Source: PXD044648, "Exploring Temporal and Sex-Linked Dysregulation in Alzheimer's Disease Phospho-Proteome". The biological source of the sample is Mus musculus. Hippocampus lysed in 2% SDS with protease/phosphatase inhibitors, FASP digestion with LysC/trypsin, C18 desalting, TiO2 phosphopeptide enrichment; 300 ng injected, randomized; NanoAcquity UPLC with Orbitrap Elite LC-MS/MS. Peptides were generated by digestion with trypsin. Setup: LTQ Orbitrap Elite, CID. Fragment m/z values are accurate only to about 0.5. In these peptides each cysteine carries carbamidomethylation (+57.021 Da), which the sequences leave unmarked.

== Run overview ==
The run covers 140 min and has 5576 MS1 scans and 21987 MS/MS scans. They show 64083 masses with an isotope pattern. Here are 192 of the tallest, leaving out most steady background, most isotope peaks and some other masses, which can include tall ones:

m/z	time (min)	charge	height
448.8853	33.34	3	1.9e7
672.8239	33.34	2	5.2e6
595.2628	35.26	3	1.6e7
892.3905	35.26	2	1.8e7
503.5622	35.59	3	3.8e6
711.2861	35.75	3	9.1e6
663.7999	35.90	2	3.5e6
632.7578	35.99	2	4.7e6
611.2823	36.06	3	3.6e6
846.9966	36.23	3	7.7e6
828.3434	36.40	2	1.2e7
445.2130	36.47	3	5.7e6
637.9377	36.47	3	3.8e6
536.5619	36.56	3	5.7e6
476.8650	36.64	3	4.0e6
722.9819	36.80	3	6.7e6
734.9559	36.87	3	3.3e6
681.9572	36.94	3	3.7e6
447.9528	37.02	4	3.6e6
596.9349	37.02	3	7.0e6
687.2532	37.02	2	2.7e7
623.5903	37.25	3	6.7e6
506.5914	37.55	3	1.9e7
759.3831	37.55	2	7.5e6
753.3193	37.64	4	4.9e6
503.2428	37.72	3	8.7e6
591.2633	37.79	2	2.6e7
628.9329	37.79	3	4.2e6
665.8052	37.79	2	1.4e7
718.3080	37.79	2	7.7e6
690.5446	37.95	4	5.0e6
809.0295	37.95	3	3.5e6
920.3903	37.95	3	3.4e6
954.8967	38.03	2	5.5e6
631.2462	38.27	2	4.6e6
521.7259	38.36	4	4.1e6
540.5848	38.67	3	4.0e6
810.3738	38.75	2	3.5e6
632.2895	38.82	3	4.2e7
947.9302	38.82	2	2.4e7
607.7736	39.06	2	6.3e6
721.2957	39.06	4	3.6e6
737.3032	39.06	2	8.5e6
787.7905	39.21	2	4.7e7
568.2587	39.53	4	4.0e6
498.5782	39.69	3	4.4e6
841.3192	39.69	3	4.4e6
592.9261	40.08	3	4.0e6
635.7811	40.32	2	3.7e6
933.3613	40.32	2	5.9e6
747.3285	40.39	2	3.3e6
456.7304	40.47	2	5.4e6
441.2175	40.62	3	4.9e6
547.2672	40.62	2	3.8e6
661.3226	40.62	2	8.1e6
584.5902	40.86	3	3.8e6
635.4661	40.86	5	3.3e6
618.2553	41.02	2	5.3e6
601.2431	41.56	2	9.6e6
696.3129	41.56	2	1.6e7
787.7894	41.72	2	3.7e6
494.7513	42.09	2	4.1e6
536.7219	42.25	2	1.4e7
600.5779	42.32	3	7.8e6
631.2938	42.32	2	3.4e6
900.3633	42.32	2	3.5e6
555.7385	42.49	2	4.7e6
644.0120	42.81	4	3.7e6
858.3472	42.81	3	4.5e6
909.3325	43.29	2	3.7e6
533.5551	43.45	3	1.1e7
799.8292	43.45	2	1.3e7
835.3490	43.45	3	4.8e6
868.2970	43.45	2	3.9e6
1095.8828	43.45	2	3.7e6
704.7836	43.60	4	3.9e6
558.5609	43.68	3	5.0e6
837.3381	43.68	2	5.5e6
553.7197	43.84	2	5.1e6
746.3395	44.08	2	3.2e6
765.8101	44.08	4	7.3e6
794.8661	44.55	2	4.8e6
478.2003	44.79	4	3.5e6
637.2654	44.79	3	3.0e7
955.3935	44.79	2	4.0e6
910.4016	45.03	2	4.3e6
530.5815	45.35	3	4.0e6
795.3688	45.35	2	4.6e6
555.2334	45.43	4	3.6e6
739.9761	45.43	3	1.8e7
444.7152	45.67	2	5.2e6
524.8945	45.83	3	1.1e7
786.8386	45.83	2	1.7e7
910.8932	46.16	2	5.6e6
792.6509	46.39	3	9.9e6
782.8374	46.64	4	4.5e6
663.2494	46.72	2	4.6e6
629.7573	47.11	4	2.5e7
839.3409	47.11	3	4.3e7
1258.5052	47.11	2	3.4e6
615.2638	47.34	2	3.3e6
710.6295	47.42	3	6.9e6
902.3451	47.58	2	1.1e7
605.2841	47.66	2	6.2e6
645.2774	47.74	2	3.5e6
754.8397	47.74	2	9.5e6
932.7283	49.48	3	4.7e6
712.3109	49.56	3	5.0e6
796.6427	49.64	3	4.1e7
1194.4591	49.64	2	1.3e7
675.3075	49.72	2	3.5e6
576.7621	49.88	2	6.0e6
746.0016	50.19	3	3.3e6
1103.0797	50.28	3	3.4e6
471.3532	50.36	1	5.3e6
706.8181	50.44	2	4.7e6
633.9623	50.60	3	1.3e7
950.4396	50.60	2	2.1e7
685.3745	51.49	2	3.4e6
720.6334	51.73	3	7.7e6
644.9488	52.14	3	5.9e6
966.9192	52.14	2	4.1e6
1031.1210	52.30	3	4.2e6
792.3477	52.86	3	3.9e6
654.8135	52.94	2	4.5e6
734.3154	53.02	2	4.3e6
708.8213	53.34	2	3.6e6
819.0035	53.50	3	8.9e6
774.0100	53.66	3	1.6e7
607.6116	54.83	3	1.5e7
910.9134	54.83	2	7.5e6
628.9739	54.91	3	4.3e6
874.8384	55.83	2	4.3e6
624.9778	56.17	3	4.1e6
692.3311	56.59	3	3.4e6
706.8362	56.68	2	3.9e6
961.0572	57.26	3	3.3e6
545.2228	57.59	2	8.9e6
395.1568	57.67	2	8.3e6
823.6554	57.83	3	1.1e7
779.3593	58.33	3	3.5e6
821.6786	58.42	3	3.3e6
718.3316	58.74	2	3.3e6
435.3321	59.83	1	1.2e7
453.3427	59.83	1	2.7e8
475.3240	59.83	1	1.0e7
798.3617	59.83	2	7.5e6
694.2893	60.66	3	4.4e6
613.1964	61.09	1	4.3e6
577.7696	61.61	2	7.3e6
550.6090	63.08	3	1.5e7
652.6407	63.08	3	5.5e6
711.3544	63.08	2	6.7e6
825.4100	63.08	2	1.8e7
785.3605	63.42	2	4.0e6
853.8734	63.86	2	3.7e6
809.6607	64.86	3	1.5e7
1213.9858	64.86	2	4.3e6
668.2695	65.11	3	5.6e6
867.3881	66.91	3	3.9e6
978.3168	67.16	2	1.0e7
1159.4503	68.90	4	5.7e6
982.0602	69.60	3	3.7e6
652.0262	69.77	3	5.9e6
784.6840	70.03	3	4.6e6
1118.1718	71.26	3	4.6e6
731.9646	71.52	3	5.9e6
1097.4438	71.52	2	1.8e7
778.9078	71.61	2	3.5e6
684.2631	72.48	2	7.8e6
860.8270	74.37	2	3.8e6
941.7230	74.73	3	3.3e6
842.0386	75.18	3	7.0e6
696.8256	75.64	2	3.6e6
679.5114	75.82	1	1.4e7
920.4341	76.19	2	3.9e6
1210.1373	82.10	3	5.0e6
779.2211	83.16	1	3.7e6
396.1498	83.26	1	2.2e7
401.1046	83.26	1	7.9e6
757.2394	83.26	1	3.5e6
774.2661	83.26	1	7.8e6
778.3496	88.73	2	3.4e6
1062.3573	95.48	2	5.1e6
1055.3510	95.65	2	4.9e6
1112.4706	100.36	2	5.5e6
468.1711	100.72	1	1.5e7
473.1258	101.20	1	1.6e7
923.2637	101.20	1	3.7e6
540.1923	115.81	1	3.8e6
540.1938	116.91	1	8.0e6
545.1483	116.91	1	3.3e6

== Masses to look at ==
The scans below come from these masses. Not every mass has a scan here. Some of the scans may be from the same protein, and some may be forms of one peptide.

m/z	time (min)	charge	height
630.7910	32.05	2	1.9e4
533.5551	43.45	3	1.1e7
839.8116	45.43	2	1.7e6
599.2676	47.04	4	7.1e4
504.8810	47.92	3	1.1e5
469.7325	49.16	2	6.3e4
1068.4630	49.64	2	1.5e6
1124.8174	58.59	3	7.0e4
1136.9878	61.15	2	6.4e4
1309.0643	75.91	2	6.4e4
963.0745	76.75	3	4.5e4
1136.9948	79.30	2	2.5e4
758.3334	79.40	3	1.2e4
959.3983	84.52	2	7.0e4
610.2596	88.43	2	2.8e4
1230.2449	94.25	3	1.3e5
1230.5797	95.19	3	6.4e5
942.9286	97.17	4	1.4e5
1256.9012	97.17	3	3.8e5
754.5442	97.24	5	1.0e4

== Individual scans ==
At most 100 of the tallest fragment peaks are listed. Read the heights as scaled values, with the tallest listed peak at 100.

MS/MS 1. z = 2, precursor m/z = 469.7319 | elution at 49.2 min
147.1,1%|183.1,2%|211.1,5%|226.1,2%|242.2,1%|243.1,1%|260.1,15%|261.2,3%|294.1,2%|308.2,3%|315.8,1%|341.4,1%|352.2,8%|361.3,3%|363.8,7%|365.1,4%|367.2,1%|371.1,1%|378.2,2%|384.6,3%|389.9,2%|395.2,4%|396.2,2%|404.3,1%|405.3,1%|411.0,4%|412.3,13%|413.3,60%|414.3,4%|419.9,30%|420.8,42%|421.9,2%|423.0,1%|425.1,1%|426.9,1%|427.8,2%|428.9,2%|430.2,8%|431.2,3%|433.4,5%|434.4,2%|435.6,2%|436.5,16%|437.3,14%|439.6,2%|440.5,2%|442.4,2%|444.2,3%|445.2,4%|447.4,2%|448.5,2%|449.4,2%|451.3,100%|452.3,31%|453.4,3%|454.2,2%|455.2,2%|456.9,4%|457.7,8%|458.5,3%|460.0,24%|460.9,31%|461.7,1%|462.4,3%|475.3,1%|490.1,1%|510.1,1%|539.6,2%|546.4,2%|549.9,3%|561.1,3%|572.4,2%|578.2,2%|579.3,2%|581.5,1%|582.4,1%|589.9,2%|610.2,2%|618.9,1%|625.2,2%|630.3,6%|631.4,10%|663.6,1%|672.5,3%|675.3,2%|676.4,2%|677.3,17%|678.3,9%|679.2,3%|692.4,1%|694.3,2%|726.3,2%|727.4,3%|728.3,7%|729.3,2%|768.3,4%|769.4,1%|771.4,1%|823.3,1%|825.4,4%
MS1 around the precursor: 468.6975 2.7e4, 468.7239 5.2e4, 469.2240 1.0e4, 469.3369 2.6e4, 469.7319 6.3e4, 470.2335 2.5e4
Peaks accounted for: 211.1 is b2, 260.1 is y2, 361.3 is y3, 378.2 is b3, 413.3 is y7++, 420.8 is precursor-H3PO4++, 460.9 is precursor-H2O++, 578.2 is b5, 630.3 is y6-H3PO4, 727.4 is y7-H3PO4, 728.3 is y6, 729.3 is y6 M+1, 825.4 is y7
Best hit: LPS[Phospho]AETLK - 0.95
From: Transmembrane protein 94 (Tmem94, Q7TSH8)

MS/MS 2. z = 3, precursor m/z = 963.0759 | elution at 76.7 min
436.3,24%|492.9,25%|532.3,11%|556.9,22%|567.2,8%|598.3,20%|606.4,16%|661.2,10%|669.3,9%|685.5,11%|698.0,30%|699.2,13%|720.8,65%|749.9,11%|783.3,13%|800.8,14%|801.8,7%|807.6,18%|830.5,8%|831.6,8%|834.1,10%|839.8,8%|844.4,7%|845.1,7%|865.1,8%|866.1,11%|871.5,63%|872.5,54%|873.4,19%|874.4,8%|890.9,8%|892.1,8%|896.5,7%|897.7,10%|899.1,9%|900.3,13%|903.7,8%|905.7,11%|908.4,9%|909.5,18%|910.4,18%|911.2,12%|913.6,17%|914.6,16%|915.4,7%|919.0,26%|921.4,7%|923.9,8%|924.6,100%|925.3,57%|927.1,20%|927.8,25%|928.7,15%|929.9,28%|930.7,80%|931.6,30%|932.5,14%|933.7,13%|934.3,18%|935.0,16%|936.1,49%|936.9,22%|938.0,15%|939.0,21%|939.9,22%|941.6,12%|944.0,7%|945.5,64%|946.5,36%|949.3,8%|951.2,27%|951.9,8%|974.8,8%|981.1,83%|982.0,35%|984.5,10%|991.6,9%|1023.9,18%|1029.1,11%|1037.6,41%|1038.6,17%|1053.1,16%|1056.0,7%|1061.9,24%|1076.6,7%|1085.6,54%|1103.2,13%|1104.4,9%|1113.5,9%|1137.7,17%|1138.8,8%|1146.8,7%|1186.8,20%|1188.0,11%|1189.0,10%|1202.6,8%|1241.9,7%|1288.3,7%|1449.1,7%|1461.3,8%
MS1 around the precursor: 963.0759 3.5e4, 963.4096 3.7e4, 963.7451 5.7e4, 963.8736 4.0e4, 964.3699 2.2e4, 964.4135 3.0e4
Peaks accounted for: 492.9 is y8++, 532.3 is y4, 556.9 is y9++, 606.4 is y10++, 661.2 is y5, 685.5 is y12++, 749.9 is y13++, 807.6 is y14++, 871.5 is y7, 900.3 is b8-H3PO4, 903.7 is b16-H3PO4++, 910.4 is b7-NH3, 911.2 is b7-NH3 M+1, 930.7 is precursor-H3PO4+++, 945.5 is y16++, 981.1 is y17++, 984.5 is y8, 1037.6 is y18++, 1103.2 is y19++, 1137.7 is y20-H3PO4++, 1186.8 is y20++
Best hit: EEEQS[Phospho]MLAM[Oxidation]EDEGTVQLPLEGHYR - 0.99
From: Sodium-driven chloride bicarbonate exchanger (Slc4a10, Q5DTL9)

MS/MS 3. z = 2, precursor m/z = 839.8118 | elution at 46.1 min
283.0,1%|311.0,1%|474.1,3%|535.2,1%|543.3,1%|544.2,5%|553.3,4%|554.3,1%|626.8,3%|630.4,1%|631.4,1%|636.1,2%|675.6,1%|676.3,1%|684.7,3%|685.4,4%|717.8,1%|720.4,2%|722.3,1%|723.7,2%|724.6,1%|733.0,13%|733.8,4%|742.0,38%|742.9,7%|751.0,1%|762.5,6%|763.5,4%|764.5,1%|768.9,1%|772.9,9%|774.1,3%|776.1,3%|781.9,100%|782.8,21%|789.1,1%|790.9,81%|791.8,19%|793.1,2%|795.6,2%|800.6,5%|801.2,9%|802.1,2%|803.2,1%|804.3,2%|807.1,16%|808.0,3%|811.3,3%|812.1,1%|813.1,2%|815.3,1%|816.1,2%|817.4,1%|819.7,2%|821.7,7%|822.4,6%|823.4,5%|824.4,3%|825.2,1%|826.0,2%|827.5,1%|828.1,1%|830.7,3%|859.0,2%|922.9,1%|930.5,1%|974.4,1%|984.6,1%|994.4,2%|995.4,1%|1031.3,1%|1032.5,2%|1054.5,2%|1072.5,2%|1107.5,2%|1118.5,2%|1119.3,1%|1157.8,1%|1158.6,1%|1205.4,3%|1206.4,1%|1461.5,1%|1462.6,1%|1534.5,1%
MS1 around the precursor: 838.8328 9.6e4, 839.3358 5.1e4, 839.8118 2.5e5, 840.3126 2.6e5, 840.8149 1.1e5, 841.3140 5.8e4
Peaks accounted for: 474.1 is b3, 544.2 is b4-NH3, 553.3 is y5, 554.3 is y5 M+1, 684.7 is y12++, 790.9 is precursor-H3PO4++, 1107.5 is y11-H3PO4
Best hit: FYYSSGSS[Phospho]S[Phospho]PTHAK - 0.50 / FYYSSGS[Phospho]SS[Phospho]PTHAK - 0.45
From: Claudin-11 (Cldn11, Q60771)

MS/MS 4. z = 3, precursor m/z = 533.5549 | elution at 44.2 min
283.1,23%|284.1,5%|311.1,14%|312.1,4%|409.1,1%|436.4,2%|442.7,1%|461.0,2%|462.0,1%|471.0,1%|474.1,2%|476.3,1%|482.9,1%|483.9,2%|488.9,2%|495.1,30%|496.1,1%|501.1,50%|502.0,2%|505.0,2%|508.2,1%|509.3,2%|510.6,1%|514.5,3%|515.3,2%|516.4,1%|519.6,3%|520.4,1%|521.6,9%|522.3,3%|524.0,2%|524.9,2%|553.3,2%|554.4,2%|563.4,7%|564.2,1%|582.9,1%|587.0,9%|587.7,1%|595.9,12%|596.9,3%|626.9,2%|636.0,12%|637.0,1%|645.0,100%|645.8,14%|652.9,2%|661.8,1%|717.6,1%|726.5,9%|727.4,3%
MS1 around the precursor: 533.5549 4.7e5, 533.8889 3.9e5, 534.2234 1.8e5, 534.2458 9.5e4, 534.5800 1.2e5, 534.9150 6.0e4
Peaks accounted for: 283.1 is a2, 311.1 is b2, 501.1 is precursor-H3PO4+++, 595.9 is y12-H3PO4++, 636.0 is y12-H2O++, 645.0 is y12++, 726.5 is y13++
Best hit: FYYSS[Phospho]GSSSPTHAK - 0.30 / FYYSSGSSS[Phospho]PTHAK - 0.30 / FYYSSGS[Phospho]SSPTHAK - 0.20 / FYYS[Phospho]SGSSSPTHAK - 0.10
From: Claudin-11 (Cldn11, Q60771)

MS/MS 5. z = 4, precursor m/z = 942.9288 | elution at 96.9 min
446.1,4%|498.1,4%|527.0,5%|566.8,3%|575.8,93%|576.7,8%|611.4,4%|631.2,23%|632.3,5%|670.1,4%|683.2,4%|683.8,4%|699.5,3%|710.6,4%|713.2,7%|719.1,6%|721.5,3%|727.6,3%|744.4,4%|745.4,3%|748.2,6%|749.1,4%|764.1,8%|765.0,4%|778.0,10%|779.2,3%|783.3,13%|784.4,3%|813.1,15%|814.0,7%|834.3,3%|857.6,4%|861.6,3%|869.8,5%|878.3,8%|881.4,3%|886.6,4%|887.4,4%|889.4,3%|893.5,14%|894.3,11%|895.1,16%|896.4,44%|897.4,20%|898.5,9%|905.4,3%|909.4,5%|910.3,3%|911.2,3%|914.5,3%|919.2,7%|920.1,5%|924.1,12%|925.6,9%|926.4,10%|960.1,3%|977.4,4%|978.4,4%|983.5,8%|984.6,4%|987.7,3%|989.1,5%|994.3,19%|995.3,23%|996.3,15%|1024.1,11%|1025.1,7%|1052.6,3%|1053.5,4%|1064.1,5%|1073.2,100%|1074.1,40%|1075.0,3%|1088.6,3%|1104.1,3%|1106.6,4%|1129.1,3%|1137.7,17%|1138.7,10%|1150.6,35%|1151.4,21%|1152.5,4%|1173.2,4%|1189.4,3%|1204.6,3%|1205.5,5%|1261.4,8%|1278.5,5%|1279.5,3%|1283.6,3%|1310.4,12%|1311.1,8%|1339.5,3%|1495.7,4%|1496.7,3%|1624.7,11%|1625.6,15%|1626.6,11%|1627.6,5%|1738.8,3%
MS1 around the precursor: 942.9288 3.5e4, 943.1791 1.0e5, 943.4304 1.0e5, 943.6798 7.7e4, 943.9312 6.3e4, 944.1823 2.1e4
Peaks accounted for: 575.8 is y10++, 783.3 is b8-H3PO4, 784.4 is b8-H3PO4 M+1, 881.4 is b8, 886.6 is y8, 896.4 is b9-H3PO4, 897.4 is b9-H3PO4 M+1, 925.6 is b18-H3PO4++, 960.1 is y19++, 994.3 is b9, 1024.1 is y21-H3PO4++ or y20++, 1052.6 is y10-H3PO4, 1053.5 is y9, 1073.2 is y21++, 1088.6 is y22-H3PO4++, 1106.6 is b11-H3PO4, 1137.7 is y22++, 1150.6 is y10, 1151.4 is y10 M+1, 1173.2 is y23++, 1205.5 is y24-H3PO4++, 1261.4 is b26-H3PO4++ or b12, 1278.5 is y12, 1279.5 is y12 M+1, 1310.4 is b26++, 1495.7 is b14, 1496.7 is b14 M+1, 1624.7 is b15
Best hit: EGS[Phospho]LGDELLPLGYAEPEPQEGASAGAPS[Phospho]PTLELASR - 0.90 / EGS[Phospho]LGDELLPLGYAEPEPQEGASAGAPSPT[Phospho]LELASR - 0.05
From: BTB/POZ domain-containing protein KCTD12 (Kctd12, Q6WVG3)

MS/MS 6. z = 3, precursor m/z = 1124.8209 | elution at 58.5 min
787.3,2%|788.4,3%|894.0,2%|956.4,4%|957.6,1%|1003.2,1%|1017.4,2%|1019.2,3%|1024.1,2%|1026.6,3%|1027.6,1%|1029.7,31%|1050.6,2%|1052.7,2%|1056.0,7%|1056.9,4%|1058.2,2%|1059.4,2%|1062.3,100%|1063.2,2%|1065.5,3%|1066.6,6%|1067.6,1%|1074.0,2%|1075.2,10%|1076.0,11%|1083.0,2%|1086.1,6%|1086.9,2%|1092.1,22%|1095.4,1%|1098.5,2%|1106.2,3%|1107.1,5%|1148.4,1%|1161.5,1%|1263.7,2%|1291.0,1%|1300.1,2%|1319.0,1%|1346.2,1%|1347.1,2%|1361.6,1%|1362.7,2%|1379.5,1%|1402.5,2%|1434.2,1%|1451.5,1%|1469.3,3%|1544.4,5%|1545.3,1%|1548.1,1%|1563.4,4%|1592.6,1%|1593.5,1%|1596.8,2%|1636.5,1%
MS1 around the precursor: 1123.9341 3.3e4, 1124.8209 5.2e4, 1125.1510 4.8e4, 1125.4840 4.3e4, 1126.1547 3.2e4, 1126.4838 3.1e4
Peaks accounted for: 788.4 is y14-H3PO4++, 894.0 is y15++, 1029.7 is y30-H3PO4+++ or y29+++, 1052.7 is b11, 1062.3 is y30+++, 1092.1 is precursor-H3PO4+++, 1563.4 is b30++
Best hit: GMPPGLQGQSVSSGSSEIKS[Phospho]DDEGDENLQDTK - 0.55 / GMPPGLQGQSVSSGSS[Phospho]EIKSDDEGDENLQDTK - 0.10 / GMPPGLQGQSVSSGS[Phospho]SEIKSDDEGDENLQDTK - 0.10
From: Transcription factor 4 (Tcf4, Q60722), if the peptide is right

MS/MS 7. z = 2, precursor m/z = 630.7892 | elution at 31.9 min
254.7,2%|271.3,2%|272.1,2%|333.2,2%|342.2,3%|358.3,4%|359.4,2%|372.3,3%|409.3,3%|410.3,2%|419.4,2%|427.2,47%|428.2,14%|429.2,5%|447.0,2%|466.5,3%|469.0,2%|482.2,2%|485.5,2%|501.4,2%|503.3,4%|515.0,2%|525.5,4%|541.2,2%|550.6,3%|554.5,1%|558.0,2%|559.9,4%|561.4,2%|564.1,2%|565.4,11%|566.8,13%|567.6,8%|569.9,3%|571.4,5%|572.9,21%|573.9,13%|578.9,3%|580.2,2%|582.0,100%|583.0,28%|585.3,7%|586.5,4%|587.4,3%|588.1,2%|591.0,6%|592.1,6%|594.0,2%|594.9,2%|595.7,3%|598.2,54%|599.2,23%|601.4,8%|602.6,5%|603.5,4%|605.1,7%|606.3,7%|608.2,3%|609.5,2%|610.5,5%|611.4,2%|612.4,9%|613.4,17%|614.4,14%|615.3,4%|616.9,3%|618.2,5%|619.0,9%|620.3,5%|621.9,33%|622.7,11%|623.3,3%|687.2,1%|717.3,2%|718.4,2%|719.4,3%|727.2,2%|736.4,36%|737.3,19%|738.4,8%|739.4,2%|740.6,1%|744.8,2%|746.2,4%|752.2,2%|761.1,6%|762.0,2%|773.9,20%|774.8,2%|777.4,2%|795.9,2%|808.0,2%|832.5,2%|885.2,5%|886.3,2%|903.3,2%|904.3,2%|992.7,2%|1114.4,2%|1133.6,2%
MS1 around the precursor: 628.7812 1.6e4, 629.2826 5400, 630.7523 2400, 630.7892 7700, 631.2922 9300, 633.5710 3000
Peaks accounted for: 358.3 is y3, 427.2 is b4-H3PO4, 582.0 is precursor-H3PO4++, 621.9 is precursor-H2O++, 736.4 is y7, 737.3 is y7 M+1
Best hit: RNS[Phospho]SPPPSPNK - 0.85 / RNSS[Phospho]PPPSPNK - 0.15
From: Plasma membrane calcium-transporting ATPase 1 (Atp2b1, G5E829)

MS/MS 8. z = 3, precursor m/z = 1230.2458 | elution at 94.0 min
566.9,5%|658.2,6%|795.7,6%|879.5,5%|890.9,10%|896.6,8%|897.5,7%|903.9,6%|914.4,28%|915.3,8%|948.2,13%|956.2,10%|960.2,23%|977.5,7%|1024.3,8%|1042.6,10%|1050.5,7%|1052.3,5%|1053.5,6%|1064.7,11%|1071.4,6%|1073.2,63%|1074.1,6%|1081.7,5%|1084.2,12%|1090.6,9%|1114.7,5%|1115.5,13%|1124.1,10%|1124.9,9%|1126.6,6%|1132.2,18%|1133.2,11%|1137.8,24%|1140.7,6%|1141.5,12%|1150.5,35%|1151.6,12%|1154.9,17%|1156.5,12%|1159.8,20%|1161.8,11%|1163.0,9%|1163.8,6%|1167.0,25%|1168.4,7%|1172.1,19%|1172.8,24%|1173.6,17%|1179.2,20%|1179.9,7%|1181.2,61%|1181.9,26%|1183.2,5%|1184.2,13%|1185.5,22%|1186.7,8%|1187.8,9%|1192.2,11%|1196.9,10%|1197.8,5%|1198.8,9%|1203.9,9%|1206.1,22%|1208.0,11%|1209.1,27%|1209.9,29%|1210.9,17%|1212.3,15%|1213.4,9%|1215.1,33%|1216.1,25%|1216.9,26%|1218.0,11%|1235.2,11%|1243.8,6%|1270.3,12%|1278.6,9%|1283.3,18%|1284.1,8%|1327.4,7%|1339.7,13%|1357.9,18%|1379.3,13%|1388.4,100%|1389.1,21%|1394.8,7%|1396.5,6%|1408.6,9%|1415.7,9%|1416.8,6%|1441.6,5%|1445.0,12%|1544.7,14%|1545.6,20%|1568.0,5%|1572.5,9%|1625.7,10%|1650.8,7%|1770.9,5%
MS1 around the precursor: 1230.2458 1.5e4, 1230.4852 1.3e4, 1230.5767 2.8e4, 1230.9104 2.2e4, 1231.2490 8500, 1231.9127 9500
Compared with scan 5, the neutral mass is about 79.97 Da lighter. The peaks in common include that scan's y9, y10, y12, y19++, y21++ and y22++. Shifted by that mass, divided by the ion's charge: that scan's b9 to 914.4, b14 to 1415.7, b15 to 1544.7, b26++ to 1270.3.
Peaks accounted for: 914.4 is b9, 915.3 is b9 M+1, 960.2 is y19++, 1053.5 is y9, 1073.2 is y21++, 1124.1 is y23-H3PO4++, 1137.8 is y22++, 1150.5 is y10, 1151.6 is y10 M+1, 1181.2 is b12, 1206.1 is b24++, 1270.3 is b26++, 1278.6 is y12, 1283.3 is y25++, 1339.7 is y26++, 1388.4 is y27++, 1415.7 is b14, 1416.8 is b14 M+1, 1441.6 is b29-H2O++, 1445.0 is y28++, 1544.7 is b15, 1770.9 is b17
Best hit: EGSLGDELLPLGYAEPEPQEGASAGAPS[Phospho]PTLELASR - 0.60 / EGSLGDELLPLGYAEPEPQEGASAGAPSPTLELAS[Phospho]R - 0.15 / EGSLGDELLPLGYAEPEPQEGASAGAPSPT[Phospho]LELASR - 0.10
From: BTB/POZ domain-containing protein KCTD12 (Kctd12, Q6WVG3)

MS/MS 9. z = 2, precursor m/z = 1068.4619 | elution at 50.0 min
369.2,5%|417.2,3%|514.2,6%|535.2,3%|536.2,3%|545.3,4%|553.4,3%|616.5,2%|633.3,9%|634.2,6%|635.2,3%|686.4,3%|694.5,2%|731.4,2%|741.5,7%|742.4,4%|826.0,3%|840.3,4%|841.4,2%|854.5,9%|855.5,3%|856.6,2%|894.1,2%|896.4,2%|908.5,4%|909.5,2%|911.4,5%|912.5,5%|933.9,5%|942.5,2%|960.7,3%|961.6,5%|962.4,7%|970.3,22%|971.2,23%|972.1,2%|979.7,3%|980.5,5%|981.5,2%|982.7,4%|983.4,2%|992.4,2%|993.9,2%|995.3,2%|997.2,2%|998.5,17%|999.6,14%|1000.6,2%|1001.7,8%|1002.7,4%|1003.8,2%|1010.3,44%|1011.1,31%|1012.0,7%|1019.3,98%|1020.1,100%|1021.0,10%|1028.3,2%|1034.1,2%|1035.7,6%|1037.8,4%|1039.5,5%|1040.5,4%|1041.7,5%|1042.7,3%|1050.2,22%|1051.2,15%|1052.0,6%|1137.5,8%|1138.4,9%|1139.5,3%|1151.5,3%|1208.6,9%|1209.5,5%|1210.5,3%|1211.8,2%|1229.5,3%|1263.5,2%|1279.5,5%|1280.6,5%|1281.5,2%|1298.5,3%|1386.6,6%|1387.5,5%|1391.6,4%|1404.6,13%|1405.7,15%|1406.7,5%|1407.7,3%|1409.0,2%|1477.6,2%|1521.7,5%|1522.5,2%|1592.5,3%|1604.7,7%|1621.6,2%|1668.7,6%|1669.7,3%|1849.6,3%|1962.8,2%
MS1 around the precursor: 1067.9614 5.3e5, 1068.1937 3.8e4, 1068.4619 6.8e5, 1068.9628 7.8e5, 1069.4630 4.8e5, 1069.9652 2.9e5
Peaks accounted for: nothing assigned
Best hit: no reliable match

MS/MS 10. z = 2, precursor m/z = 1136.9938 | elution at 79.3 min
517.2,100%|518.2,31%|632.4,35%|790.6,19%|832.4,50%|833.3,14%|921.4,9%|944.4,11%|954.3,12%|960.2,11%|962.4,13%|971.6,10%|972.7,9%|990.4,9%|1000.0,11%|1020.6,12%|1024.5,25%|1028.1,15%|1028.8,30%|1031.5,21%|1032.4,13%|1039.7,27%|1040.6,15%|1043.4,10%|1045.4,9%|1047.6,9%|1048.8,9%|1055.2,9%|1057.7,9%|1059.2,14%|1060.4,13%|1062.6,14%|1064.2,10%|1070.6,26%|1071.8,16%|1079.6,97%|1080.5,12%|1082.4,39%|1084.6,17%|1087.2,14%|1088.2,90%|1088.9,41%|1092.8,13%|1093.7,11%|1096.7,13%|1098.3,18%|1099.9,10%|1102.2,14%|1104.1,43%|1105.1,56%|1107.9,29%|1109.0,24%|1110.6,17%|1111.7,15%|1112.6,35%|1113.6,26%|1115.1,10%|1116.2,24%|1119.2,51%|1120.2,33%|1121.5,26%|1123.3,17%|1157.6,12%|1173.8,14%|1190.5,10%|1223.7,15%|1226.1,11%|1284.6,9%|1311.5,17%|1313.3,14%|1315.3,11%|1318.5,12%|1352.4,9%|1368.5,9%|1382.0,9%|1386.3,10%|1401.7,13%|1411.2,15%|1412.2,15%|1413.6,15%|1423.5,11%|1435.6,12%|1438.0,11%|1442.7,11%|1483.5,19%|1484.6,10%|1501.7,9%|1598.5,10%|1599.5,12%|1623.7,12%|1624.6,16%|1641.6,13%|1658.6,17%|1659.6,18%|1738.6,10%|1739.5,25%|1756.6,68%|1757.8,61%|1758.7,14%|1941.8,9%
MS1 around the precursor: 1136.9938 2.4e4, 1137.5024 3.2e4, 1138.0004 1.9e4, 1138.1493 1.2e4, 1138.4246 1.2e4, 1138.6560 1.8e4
Peaks accounted for: 517.2 is y5, 518.2 is y5 M+1, 632.4 is y6, 832.4 is y8, 833.3 is y8 M+1, 944.4 is b9-H2O, 960.2 is y9, 962.4 is b9, 971.6 is y18++, 1031.5 is b10-H3PO4, 1032.4 is b10-H3PO4 M+1, 1047.6 is y10, 1088.2 is precursor-H3PO4++, 1311.5 is y12, 1423.5 is b13-H2O, 1483.5 is y14, 1484.6 is y14 M+1, 1598.5 is y15, 1599.5 is y15 M+1, 1623.7 is b15-H2O, 1624.6 is b15-NH3, 1641.6 is b15, 1658.6 is b16-H3PO4, 1659.6 is b16-H3PO4 M+1, 1738.6 is b16-H2O, 1756.6 is b16, 1757.8 is b16 M+1, 1941.8 is y18 or b19-H3PO4
Best hit: ALFTLEDGDS[Phospho]PSQSLDPGESK - 0.95
From: Ribosomal protein S6 kinase delta-1 (Rps6kc1, Q8BLK9)

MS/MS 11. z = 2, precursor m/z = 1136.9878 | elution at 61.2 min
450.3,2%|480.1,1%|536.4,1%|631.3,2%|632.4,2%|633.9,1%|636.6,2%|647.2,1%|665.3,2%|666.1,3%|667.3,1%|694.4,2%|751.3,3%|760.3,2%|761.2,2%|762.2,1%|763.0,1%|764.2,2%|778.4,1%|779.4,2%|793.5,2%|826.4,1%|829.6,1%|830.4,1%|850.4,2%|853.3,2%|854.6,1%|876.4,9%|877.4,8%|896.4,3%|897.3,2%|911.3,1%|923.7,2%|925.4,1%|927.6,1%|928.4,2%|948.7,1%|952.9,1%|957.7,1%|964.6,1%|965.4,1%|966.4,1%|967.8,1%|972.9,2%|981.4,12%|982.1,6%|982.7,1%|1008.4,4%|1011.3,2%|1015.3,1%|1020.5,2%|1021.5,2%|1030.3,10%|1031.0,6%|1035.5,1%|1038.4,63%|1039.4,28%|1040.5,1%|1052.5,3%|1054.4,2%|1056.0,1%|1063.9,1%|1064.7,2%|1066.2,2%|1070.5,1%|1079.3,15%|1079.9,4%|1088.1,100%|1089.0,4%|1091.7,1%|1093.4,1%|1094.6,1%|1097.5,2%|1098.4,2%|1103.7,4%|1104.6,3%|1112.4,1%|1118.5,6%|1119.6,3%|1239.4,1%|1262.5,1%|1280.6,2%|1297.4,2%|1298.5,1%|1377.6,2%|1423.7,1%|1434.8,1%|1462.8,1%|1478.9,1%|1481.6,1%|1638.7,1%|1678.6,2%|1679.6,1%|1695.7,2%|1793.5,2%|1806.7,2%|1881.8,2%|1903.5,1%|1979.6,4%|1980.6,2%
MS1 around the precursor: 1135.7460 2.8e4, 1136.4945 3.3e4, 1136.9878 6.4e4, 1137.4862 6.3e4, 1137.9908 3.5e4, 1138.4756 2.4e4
Peaks accounted for: 450.3 is b4-NH3, 694.4 is y6, 896.4 is y8, 897.3 is y8 M+1, 981.4 is b17-H2O++, 1011.3 is y9, 1020.5 is b8, 1035.5 is b9-H3PO4, 1088.1 is precursor-H3PO4++, 1695.7 is b15-H3PO4, 1881.8 is b17-H3PO4, 1979.6 is b17, 1980.6 is b17 M+1
Best hit: RNVPQEES[Phospho]LEDSDVDADFK - 0.95
From: Importin subunit alpha-4 (Kpna3, O35344)

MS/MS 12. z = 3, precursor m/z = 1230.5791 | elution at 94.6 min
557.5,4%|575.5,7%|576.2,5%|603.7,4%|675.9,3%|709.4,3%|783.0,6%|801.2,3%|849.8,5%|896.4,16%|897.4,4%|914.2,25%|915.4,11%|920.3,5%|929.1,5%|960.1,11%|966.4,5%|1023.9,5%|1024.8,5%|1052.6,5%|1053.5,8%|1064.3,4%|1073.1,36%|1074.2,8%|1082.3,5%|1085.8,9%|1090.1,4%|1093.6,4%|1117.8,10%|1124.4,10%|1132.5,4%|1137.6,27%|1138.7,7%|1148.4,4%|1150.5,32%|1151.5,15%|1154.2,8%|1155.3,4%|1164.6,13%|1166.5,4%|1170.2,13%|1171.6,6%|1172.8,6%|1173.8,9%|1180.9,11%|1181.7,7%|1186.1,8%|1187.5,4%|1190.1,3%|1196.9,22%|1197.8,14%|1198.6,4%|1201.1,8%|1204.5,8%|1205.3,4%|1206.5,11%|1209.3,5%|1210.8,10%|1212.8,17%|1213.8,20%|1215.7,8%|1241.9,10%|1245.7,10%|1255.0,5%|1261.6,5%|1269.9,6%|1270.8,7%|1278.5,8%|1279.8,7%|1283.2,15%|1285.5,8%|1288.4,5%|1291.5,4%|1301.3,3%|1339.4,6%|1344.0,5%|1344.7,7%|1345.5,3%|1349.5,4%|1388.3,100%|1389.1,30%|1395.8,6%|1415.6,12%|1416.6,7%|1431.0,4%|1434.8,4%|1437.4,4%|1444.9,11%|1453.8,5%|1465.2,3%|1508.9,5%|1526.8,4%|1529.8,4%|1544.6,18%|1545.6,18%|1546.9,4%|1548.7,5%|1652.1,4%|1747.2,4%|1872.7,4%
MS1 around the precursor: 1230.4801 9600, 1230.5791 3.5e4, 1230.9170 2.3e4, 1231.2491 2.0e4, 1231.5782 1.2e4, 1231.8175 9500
Peaks accounted for: 801.2 is b8, 896.4 is b9-H2O, 897.4 is b9-H2O M+1, 914.2 is b9, 915.4 is b9 M+1, 960.1 is y19++, 1023.9 is y21-H3PO4++, 1052.6 is y10-H3PO4, 1053.5 is y9, 1073.1 is y21++, 1124.4 is b11, 1132.5 is y10-H2O, 1137.6 is y22++, 1150.5 is y10, 1151.5 is y10 M+1, 1196.9 is b24-H2O++, 1204.5 is y11-NH3, 1205.3 is y11-NH3 M+1, 1206.5 is b24++, 1245.7 is y24-H2O++, 1278.5 is y12, 1283.2 is y25++, 1344.7 is b13, 1345.5 is b13 M+1, 1349.5 is y13, 1388.3 is y27++, 1395.8 is y28-H3PO4++, 1415.6 is b14, 1416.6 is b14 M+1, 1444.9 is y28++, 1508.9 is b31-H3PO4++, 1544.6 is b15, 1545.6 is b15 M+1
Best hit: EGSLGDELLPLGYAEPEPQEGASAGAPS[Phospho]PTLELASR isolated at M+1 - 0.40 / EGSLGDELLPLGYAEPEPQEGASAGAPSPTLELAS[Phospho]R isolated at M+1 - 0.30 / EGSLGDELLPLGYAEPEPQEGASAGAPSPT[Phospho]LELASR isolated at M+1 - 0.20
From: BTB/POZ domain-containing protein KCTD12 (Kctd12, Q6WVG3)

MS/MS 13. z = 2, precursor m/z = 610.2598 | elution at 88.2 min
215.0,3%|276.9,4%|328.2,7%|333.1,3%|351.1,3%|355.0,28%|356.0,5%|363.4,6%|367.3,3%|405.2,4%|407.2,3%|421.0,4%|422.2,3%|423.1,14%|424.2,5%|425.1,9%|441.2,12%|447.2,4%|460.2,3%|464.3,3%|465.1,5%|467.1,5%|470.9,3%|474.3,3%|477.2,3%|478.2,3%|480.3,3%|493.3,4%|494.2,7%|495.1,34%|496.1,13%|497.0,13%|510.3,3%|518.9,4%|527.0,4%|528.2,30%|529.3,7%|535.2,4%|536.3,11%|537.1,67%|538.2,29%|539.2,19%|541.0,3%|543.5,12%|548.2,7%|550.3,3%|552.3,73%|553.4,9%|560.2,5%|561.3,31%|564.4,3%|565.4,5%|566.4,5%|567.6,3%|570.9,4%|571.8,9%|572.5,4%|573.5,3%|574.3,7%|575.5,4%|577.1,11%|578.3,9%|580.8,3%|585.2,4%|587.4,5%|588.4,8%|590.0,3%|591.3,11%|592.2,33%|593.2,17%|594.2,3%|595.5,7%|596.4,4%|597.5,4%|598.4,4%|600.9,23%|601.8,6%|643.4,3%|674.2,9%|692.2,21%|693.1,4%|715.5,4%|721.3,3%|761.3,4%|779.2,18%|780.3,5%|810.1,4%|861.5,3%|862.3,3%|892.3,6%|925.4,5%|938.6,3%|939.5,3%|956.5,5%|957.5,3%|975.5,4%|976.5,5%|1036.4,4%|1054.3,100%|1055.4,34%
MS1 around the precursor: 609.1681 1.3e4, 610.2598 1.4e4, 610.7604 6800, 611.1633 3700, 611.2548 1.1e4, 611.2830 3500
Peaks accounted for: 215.0 is b2, 328.2 is b3, 423.1 is b4-H2O, 424.2 is b4-H2O M+1, 441.2 is b4, 510.3 is b5-H2O, 528.2 is b5, 529.3 is b5 M+1, 561.3 is precursor-H3PO4++, 674.2 is y5-H2O, 692.2 is y5, 693.1 is y5 M+1, 779.2 is y6, 780.3 is y6 M+1, 892.3 is y7, 925.4 is b8, 956.5 is b9-H3PO4, 957.5 is b9-H3PO4 M+1, 1036.4 is b9-H2O, 1054.3 is b9, 1055.4 is b9 M+1
Best hit: TLLLSS[Phospho]DDEF - 0.85 / TLLLS[Phospho]SDDEF - 0.10
From: Transmembrane protein 184B (Tmem184b, Q8BG09)

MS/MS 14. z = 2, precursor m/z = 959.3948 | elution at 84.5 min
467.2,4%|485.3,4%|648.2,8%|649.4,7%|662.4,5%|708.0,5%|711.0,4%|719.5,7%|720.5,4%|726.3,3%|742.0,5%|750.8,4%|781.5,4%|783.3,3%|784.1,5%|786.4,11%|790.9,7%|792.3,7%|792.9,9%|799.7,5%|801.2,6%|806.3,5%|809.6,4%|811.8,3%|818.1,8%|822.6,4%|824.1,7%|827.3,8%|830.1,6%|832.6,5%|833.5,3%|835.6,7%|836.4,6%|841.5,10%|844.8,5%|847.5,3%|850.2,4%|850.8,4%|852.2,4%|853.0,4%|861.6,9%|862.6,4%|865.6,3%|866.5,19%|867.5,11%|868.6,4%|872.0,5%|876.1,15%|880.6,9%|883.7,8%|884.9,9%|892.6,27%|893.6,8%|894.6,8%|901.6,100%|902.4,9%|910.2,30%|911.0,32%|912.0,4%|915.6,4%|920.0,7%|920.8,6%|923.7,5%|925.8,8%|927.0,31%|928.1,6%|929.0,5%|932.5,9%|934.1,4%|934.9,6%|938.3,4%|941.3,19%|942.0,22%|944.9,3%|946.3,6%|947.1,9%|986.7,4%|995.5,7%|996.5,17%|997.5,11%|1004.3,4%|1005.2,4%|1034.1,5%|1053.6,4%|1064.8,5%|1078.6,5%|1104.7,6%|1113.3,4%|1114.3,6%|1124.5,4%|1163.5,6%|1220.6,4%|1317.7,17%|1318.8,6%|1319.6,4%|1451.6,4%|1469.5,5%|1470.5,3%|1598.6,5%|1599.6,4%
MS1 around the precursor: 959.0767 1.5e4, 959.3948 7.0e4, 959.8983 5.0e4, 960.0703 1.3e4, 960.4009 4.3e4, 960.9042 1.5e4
Peaks accounted for: 786.4 is y7, 880.6 is y16++, 996.5 is y9, 997.5 is y9 M+1, 1163.5 is y10, 1220.6 is y11, 1317.7 is y12, 1318.8 is y12 M+1, 1451.6 is b14-H2O, 1469.5 is b14, 1470.5 is b14 M+1, 1598.6 is b15, 1599.6 is b15 M+1
Best hit: SATSSS[Phospho]PGS[Phospho]PLHSLETSL - 0.40 / SATS[Phospho]SSPGS[Phospho]PIHSLETSL - 0.15 / SATSSS[Phospho]PGS[Phospho]PIHSLETSL - 0.10 / SATSS[Phospho]SPGS[Phospho]PIHSLETSL - 0.10
From: Plasma membrane calcium-transporting ATPase 1 (Atp2b1, G5E829) (or a close relative)

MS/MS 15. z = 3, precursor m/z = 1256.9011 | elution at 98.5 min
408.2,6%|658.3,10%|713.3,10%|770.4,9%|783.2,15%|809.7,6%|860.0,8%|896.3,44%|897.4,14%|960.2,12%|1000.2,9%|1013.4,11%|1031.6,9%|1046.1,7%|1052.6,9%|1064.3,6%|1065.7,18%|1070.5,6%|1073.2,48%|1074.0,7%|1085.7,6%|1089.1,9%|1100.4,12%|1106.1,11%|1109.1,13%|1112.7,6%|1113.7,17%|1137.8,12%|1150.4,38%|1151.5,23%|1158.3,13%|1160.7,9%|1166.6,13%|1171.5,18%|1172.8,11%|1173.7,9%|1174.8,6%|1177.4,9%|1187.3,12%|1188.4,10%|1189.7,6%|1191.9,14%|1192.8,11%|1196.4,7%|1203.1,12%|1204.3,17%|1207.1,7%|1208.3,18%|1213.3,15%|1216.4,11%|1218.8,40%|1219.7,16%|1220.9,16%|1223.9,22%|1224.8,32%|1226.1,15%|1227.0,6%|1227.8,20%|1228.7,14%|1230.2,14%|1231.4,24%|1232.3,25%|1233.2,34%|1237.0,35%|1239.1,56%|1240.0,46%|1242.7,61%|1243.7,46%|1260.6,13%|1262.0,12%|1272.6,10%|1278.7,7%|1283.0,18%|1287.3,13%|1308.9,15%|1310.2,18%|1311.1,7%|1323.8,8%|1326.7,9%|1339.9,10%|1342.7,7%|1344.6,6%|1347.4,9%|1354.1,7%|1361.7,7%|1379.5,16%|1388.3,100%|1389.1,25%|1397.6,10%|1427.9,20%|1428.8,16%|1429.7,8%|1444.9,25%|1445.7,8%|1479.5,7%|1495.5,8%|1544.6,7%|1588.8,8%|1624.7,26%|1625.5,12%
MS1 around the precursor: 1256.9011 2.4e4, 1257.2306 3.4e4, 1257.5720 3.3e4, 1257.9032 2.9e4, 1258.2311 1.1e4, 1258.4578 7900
Peaks accounted for: 896.3 is b9-H3PO4, 897.4 is b9-H3PO4 M+1, 960.2 is y19++, 1052.6 is y10-H3PO4, 1073.2 is y21++, 1137.8 is y22++, 1150.4 is y10, 1151.5 is y10 M+1, 1237.0 is b24-H2O++, 1260.6 is y12-H2O, 1278.7 is y12, 1283.0 is y25++, 1326.7 is b13-H3PO4, 1339.9 is y26++, 1388.3 is y27++, 1397.6 is b14-H3PO4, 1444.9 is y28++, 1495.5 is b14, 1588.8 is b31-H2O++, 1624.7 is b15
Best hit: EGS[Phospho]LGDELLPLGYAEPEPQEGASAGAPS[Phospho]PTLELASR - 0.45 / EGS[Phospho]LGDELLPLGYAEPEPQEGASAGAPSPTLELAS[Phospho]R - 0.30 / EGS[Phospho]LGDELLPLGYAEPEPQEGASAGAPSPT[Phospho]LELASR - 0.10
From: BTB/POZ domain-containing protein KCTD12 (Kctd12, Q6WVG3)

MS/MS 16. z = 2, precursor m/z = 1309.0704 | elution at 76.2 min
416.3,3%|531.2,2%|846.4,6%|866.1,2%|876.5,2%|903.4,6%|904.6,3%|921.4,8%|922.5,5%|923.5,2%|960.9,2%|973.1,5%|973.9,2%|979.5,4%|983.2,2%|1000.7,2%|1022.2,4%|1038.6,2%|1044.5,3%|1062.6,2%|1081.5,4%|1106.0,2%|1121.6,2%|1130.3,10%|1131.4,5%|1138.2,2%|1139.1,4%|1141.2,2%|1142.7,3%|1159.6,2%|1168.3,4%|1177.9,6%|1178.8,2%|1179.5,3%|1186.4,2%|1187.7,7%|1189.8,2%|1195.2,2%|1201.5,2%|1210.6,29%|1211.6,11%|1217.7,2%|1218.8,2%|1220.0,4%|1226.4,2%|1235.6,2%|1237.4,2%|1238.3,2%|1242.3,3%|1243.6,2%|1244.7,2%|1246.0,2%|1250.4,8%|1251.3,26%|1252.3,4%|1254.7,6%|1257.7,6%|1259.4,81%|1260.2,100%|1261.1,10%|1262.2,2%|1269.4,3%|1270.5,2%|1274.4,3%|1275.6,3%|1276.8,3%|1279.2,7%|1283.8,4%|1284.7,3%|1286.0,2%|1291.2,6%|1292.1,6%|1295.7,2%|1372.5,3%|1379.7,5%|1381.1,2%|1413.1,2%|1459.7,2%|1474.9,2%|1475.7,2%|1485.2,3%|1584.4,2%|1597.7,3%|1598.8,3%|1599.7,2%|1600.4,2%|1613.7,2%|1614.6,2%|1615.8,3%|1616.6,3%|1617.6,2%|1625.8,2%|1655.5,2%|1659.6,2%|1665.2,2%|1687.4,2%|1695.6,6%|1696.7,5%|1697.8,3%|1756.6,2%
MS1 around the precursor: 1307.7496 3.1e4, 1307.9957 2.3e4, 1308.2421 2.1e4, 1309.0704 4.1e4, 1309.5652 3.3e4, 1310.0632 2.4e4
Peaks accounted for: 416.3 is y4, 531.2 is y5, 846.4 is y8, 903.4 is b8-H2O, 904.6 is b8-H2O M+1, 921.4 is b8, 922.5 is b8 M+1, 1044.5 is y10-H3PO4, 1130.3 is y20++, 1159.6 is y11-H3PO4, 1259.4 is precursor-H3PO4++, 1274.4 is y12-H3PO4, 1372.5 is y12, 1597.7 is y15-H3PO4, 1695.6 is y15, 1696.7 is y15 M+1
Best hit: IEDSEPHIPLIDDT[Phospho]DAEDDAPTK isolated at M+1 - 0.99
From: Plasma membrane calcium-transporting ATPase 1 (Atp2b1, G5E829)

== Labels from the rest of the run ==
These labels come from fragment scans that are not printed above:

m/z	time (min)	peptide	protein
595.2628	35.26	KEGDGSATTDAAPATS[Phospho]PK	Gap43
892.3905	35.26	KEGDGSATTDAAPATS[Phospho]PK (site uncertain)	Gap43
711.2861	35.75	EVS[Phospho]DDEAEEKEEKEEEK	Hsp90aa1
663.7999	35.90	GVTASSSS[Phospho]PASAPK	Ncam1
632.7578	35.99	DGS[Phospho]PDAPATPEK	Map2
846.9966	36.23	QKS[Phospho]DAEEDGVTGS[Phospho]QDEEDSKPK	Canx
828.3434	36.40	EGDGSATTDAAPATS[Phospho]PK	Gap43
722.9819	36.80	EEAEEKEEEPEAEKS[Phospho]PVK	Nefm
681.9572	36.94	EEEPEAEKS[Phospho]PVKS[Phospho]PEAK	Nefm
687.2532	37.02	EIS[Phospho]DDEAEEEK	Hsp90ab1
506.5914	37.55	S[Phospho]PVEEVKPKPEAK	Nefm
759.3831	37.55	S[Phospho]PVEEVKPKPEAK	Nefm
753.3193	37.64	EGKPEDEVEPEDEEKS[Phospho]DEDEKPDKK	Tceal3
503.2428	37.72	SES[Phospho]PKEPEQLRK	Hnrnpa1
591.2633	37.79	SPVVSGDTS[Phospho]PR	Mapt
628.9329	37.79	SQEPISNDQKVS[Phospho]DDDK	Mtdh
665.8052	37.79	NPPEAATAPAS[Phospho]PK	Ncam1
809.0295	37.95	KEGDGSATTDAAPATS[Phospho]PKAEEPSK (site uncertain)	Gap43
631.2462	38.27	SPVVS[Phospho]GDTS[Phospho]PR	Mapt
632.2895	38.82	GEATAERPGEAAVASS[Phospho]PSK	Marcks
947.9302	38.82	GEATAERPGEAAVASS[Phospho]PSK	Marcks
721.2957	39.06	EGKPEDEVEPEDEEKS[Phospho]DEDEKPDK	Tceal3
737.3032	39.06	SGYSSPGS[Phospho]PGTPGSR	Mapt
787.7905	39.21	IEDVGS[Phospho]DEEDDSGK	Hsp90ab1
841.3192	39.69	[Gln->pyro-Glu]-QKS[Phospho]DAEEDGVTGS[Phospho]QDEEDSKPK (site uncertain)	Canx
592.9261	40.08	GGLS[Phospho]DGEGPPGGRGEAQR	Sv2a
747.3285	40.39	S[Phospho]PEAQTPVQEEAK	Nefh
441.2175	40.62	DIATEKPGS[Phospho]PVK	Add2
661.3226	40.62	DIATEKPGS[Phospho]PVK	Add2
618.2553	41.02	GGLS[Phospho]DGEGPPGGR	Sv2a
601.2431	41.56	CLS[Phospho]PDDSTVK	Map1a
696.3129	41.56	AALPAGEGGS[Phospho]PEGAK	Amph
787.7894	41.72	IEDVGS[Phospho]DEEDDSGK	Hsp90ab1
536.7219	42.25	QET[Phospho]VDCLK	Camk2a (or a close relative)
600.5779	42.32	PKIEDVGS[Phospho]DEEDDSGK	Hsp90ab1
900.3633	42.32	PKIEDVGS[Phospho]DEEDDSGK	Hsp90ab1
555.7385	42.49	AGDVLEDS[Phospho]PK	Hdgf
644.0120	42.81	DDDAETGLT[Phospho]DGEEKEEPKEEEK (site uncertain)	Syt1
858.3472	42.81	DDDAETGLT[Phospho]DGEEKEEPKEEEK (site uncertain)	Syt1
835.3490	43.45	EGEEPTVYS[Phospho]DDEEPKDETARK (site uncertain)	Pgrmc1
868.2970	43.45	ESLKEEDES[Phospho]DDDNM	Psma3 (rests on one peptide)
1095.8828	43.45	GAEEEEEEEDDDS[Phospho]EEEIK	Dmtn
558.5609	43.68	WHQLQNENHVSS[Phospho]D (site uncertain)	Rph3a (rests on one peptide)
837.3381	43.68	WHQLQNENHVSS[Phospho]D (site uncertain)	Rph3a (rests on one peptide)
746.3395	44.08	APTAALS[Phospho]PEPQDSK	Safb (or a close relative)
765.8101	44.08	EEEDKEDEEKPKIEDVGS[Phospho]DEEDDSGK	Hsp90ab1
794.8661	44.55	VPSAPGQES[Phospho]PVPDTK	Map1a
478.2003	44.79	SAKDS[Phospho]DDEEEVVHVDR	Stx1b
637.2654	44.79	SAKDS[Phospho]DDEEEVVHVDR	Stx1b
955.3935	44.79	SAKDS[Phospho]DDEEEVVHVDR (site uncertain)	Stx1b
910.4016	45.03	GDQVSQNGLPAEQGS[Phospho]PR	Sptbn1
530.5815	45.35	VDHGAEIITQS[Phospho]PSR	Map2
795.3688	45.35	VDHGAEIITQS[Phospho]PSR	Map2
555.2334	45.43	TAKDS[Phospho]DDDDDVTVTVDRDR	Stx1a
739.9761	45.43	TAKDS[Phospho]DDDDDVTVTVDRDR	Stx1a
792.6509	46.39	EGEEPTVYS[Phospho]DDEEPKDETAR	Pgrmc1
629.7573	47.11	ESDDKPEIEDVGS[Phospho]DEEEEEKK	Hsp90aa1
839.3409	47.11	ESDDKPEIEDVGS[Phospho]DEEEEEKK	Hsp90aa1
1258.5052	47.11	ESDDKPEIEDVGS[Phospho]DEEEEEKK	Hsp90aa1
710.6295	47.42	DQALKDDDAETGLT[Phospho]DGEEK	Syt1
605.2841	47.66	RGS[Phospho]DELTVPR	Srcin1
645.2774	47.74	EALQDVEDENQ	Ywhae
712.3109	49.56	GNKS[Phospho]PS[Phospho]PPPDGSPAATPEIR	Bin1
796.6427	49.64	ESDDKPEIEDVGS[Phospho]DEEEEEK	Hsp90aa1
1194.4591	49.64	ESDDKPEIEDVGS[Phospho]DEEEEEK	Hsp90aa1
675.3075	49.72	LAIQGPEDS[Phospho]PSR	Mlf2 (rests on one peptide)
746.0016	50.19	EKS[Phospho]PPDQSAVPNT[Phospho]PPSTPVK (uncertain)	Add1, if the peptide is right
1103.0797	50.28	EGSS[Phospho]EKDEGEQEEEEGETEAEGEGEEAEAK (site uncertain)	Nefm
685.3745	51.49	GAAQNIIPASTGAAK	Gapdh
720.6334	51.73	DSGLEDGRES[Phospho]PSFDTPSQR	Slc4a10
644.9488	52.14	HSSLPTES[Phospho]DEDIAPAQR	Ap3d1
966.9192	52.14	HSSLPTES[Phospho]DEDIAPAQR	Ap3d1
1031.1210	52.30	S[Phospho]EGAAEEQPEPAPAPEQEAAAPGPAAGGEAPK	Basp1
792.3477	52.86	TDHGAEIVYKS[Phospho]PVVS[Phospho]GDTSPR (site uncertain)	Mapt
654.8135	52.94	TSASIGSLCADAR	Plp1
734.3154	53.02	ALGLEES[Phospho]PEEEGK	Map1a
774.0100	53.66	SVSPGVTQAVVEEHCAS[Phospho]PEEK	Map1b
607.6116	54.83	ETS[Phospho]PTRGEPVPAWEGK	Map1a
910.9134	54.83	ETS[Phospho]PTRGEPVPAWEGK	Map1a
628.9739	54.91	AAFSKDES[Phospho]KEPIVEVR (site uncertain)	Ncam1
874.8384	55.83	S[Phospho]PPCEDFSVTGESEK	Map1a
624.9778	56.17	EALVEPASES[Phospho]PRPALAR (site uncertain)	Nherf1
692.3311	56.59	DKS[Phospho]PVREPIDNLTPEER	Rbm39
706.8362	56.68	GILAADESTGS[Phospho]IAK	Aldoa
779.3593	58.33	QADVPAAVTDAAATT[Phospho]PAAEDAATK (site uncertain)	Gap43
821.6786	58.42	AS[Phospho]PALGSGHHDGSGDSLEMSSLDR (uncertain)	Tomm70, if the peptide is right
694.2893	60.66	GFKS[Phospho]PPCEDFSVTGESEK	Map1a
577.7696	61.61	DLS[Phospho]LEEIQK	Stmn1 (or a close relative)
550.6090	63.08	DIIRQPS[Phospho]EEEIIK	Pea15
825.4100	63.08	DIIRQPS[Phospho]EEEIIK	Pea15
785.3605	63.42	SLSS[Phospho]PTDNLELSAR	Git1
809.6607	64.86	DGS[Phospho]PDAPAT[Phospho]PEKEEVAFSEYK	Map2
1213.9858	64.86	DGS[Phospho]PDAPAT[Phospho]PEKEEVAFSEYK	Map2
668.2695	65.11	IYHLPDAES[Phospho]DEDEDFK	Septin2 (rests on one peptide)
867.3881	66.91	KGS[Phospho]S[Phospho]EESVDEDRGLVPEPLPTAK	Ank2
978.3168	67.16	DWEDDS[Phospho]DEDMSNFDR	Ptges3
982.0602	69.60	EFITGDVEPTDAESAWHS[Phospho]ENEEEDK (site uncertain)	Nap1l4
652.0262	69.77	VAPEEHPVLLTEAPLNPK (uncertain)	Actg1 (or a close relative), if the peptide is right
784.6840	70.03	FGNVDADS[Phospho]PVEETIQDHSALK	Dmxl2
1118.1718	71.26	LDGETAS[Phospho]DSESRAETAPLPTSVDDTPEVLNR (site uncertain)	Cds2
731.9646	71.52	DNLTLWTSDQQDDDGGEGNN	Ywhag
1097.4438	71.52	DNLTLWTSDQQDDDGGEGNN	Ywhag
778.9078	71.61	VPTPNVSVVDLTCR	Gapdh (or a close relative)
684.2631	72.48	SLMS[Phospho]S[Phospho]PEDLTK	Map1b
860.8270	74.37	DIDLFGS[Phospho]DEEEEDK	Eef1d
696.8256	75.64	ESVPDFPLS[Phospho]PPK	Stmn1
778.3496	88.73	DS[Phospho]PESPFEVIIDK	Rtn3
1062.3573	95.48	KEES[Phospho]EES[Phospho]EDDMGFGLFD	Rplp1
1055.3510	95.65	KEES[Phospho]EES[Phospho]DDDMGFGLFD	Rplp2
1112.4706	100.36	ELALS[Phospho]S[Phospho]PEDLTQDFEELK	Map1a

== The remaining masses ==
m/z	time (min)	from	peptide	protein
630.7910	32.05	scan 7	RNS[Phospho]SPPPSPNK (site uncertain)	Atp2b1
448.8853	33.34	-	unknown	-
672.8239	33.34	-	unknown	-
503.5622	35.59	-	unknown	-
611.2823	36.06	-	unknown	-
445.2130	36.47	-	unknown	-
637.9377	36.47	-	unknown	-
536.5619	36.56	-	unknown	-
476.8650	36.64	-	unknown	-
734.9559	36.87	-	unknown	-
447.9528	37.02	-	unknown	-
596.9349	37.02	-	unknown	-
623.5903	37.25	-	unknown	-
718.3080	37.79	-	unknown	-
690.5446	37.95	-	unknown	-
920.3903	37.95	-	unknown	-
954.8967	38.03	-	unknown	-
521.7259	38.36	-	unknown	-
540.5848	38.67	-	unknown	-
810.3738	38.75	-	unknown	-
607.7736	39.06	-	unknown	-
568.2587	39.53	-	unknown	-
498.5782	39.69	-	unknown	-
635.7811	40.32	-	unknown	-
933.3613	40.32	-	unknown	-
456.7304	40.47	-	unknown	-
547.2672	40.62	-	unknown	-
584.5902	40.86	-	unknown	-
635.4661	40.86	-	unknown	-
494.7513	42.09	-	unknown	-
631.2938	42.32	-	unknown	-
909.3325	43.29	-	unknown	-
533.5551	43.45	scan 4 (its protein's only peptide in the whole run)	FYYSS[Phospho]GSSSPTHAK (site uncertain)	Cldn11 (rests on one peptide)
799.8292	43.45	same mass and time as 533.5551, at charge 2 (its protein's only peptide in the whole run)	FYYSS[Phospho]GSSSPTHAK (site uncertain)	Cldn11 (rests on one peptide)
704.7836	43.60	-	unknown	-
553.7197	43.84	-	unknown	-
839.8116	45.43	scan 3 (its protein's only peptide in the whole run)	FYYSSGSS[Phospho]S[Phospho]PTHAK (site uncertain)	Cldn11 (rests on one peptide)
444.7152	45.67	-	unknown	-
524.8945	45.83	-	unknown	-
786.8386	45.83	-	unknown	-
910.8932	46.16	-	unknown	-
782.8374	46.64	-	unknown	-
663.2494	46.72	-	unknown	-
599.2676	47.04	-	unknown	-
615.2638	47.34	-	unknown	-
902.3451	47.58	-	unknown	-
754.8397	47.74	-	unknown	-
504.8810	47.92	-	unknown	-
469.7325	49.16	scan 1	LPS[Phospho]AETLK	Tmem94
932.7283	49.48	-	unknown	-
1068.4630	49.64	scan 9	unknown	-
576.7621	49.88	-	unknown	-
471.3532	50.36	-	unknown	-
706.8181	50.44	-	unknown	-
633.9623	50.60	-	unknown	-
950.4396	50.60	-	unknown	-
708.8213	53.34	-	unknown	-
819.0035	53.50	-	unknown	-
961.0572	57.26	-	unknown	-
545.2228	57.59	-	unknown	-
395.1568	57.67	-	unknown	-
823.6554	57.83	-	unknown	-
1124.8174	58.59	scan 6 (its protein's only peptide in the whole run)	GMPPGLQGQSVSSGSSEIKS[Phospho]DDEGDENLQDTK (uncertain)	Tcf4, if the peptide is right (rests on one peptide)
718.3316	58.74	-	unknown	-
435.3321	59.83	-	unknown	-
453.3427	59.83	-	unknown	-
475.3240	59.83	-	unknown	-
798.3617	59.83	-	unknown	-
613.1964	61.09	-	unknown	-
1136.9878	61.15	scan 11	RNVPQEES[Phospho]LEDSDVDADFK	Kpna3
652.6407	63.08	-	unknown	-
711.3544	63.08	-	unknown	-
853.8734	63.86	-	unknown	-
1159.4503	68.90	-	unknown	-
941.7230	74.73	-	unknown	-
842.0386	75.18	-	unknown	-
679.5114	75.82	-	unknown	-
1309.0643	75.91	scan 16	IEDSEPHIPLIDDT[Phospho]DAEDDAPTK isolated at M+1	Atp2b1
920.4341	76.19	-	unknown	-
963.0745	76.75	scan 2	EEEQS[Phospho]MLAM[Oxidation]EDEGTVQLPLEGHYR	Slc4a10
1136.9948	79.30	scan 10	ALFTLEDGDS[Phospho]PSQSLDPGESK	Rps6kc1
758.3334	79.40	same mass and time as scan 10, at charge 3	ALFTLEDGDS[Phospho]PSQSLDPGESK	Rps6kc1
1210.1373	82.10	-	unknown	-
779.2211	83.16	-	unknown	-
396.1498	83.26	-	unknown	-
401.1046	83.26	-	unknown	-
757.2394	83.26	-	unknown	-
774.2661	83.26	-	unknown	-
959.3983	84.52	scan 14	SATSSS[Phospho]PGS[Phospho]PLHSLETSL (site uncertain)	Atp2b1 (or a close relative)
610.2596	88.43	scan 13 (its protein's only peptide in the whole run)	TLLLSS[Phospho]DDEF (site uncertain)	Tmem184b (rests on one peptide)
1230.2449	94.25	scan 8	EGSLGDELLPLGYAEPEPQEGASAGAPS[Phospho]PTLELASR (site uncertain)	Kctd12
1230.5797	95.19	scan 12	EGSLGDELLPLGYAEPEPQEGASAGAPS[Phospho]PTLELASR isolated at M+1 (site uncertain)	Kctd12
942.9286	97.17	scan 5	EGS[Phospho]LGDELLPLGYAEPEPQEGASAGAPS[Phospho]PTLELASR (site uncertain)	Kctd12
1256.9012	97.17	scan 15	EGS[Phospho]LGDELLPLGYAEPEPQEGASAGAPS[Phospho]PTLELASR (site uncertain)	Kctd12
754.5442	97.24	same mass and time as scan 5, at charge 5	EGS[Phospho]LGDELLPLGYAEPEPQEGASAGAPS[Phospho]PTLELASR (site uncertain)	Kctd12
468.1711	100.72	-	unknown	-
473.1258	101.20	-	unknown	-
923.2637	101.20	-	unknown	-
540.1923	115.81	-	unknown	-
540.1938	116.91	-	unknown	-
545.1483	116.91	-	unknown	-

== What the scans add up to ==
- Scans 7, 14 and 16: 3 peptides of Plasma membrane calcium-transporting ATPase 1 (Atp2b1, G5E829). These scans cover residues 1152-1185 and 1203-1220 of its 1220 residues. 1 of the peptides could also come from a close relative.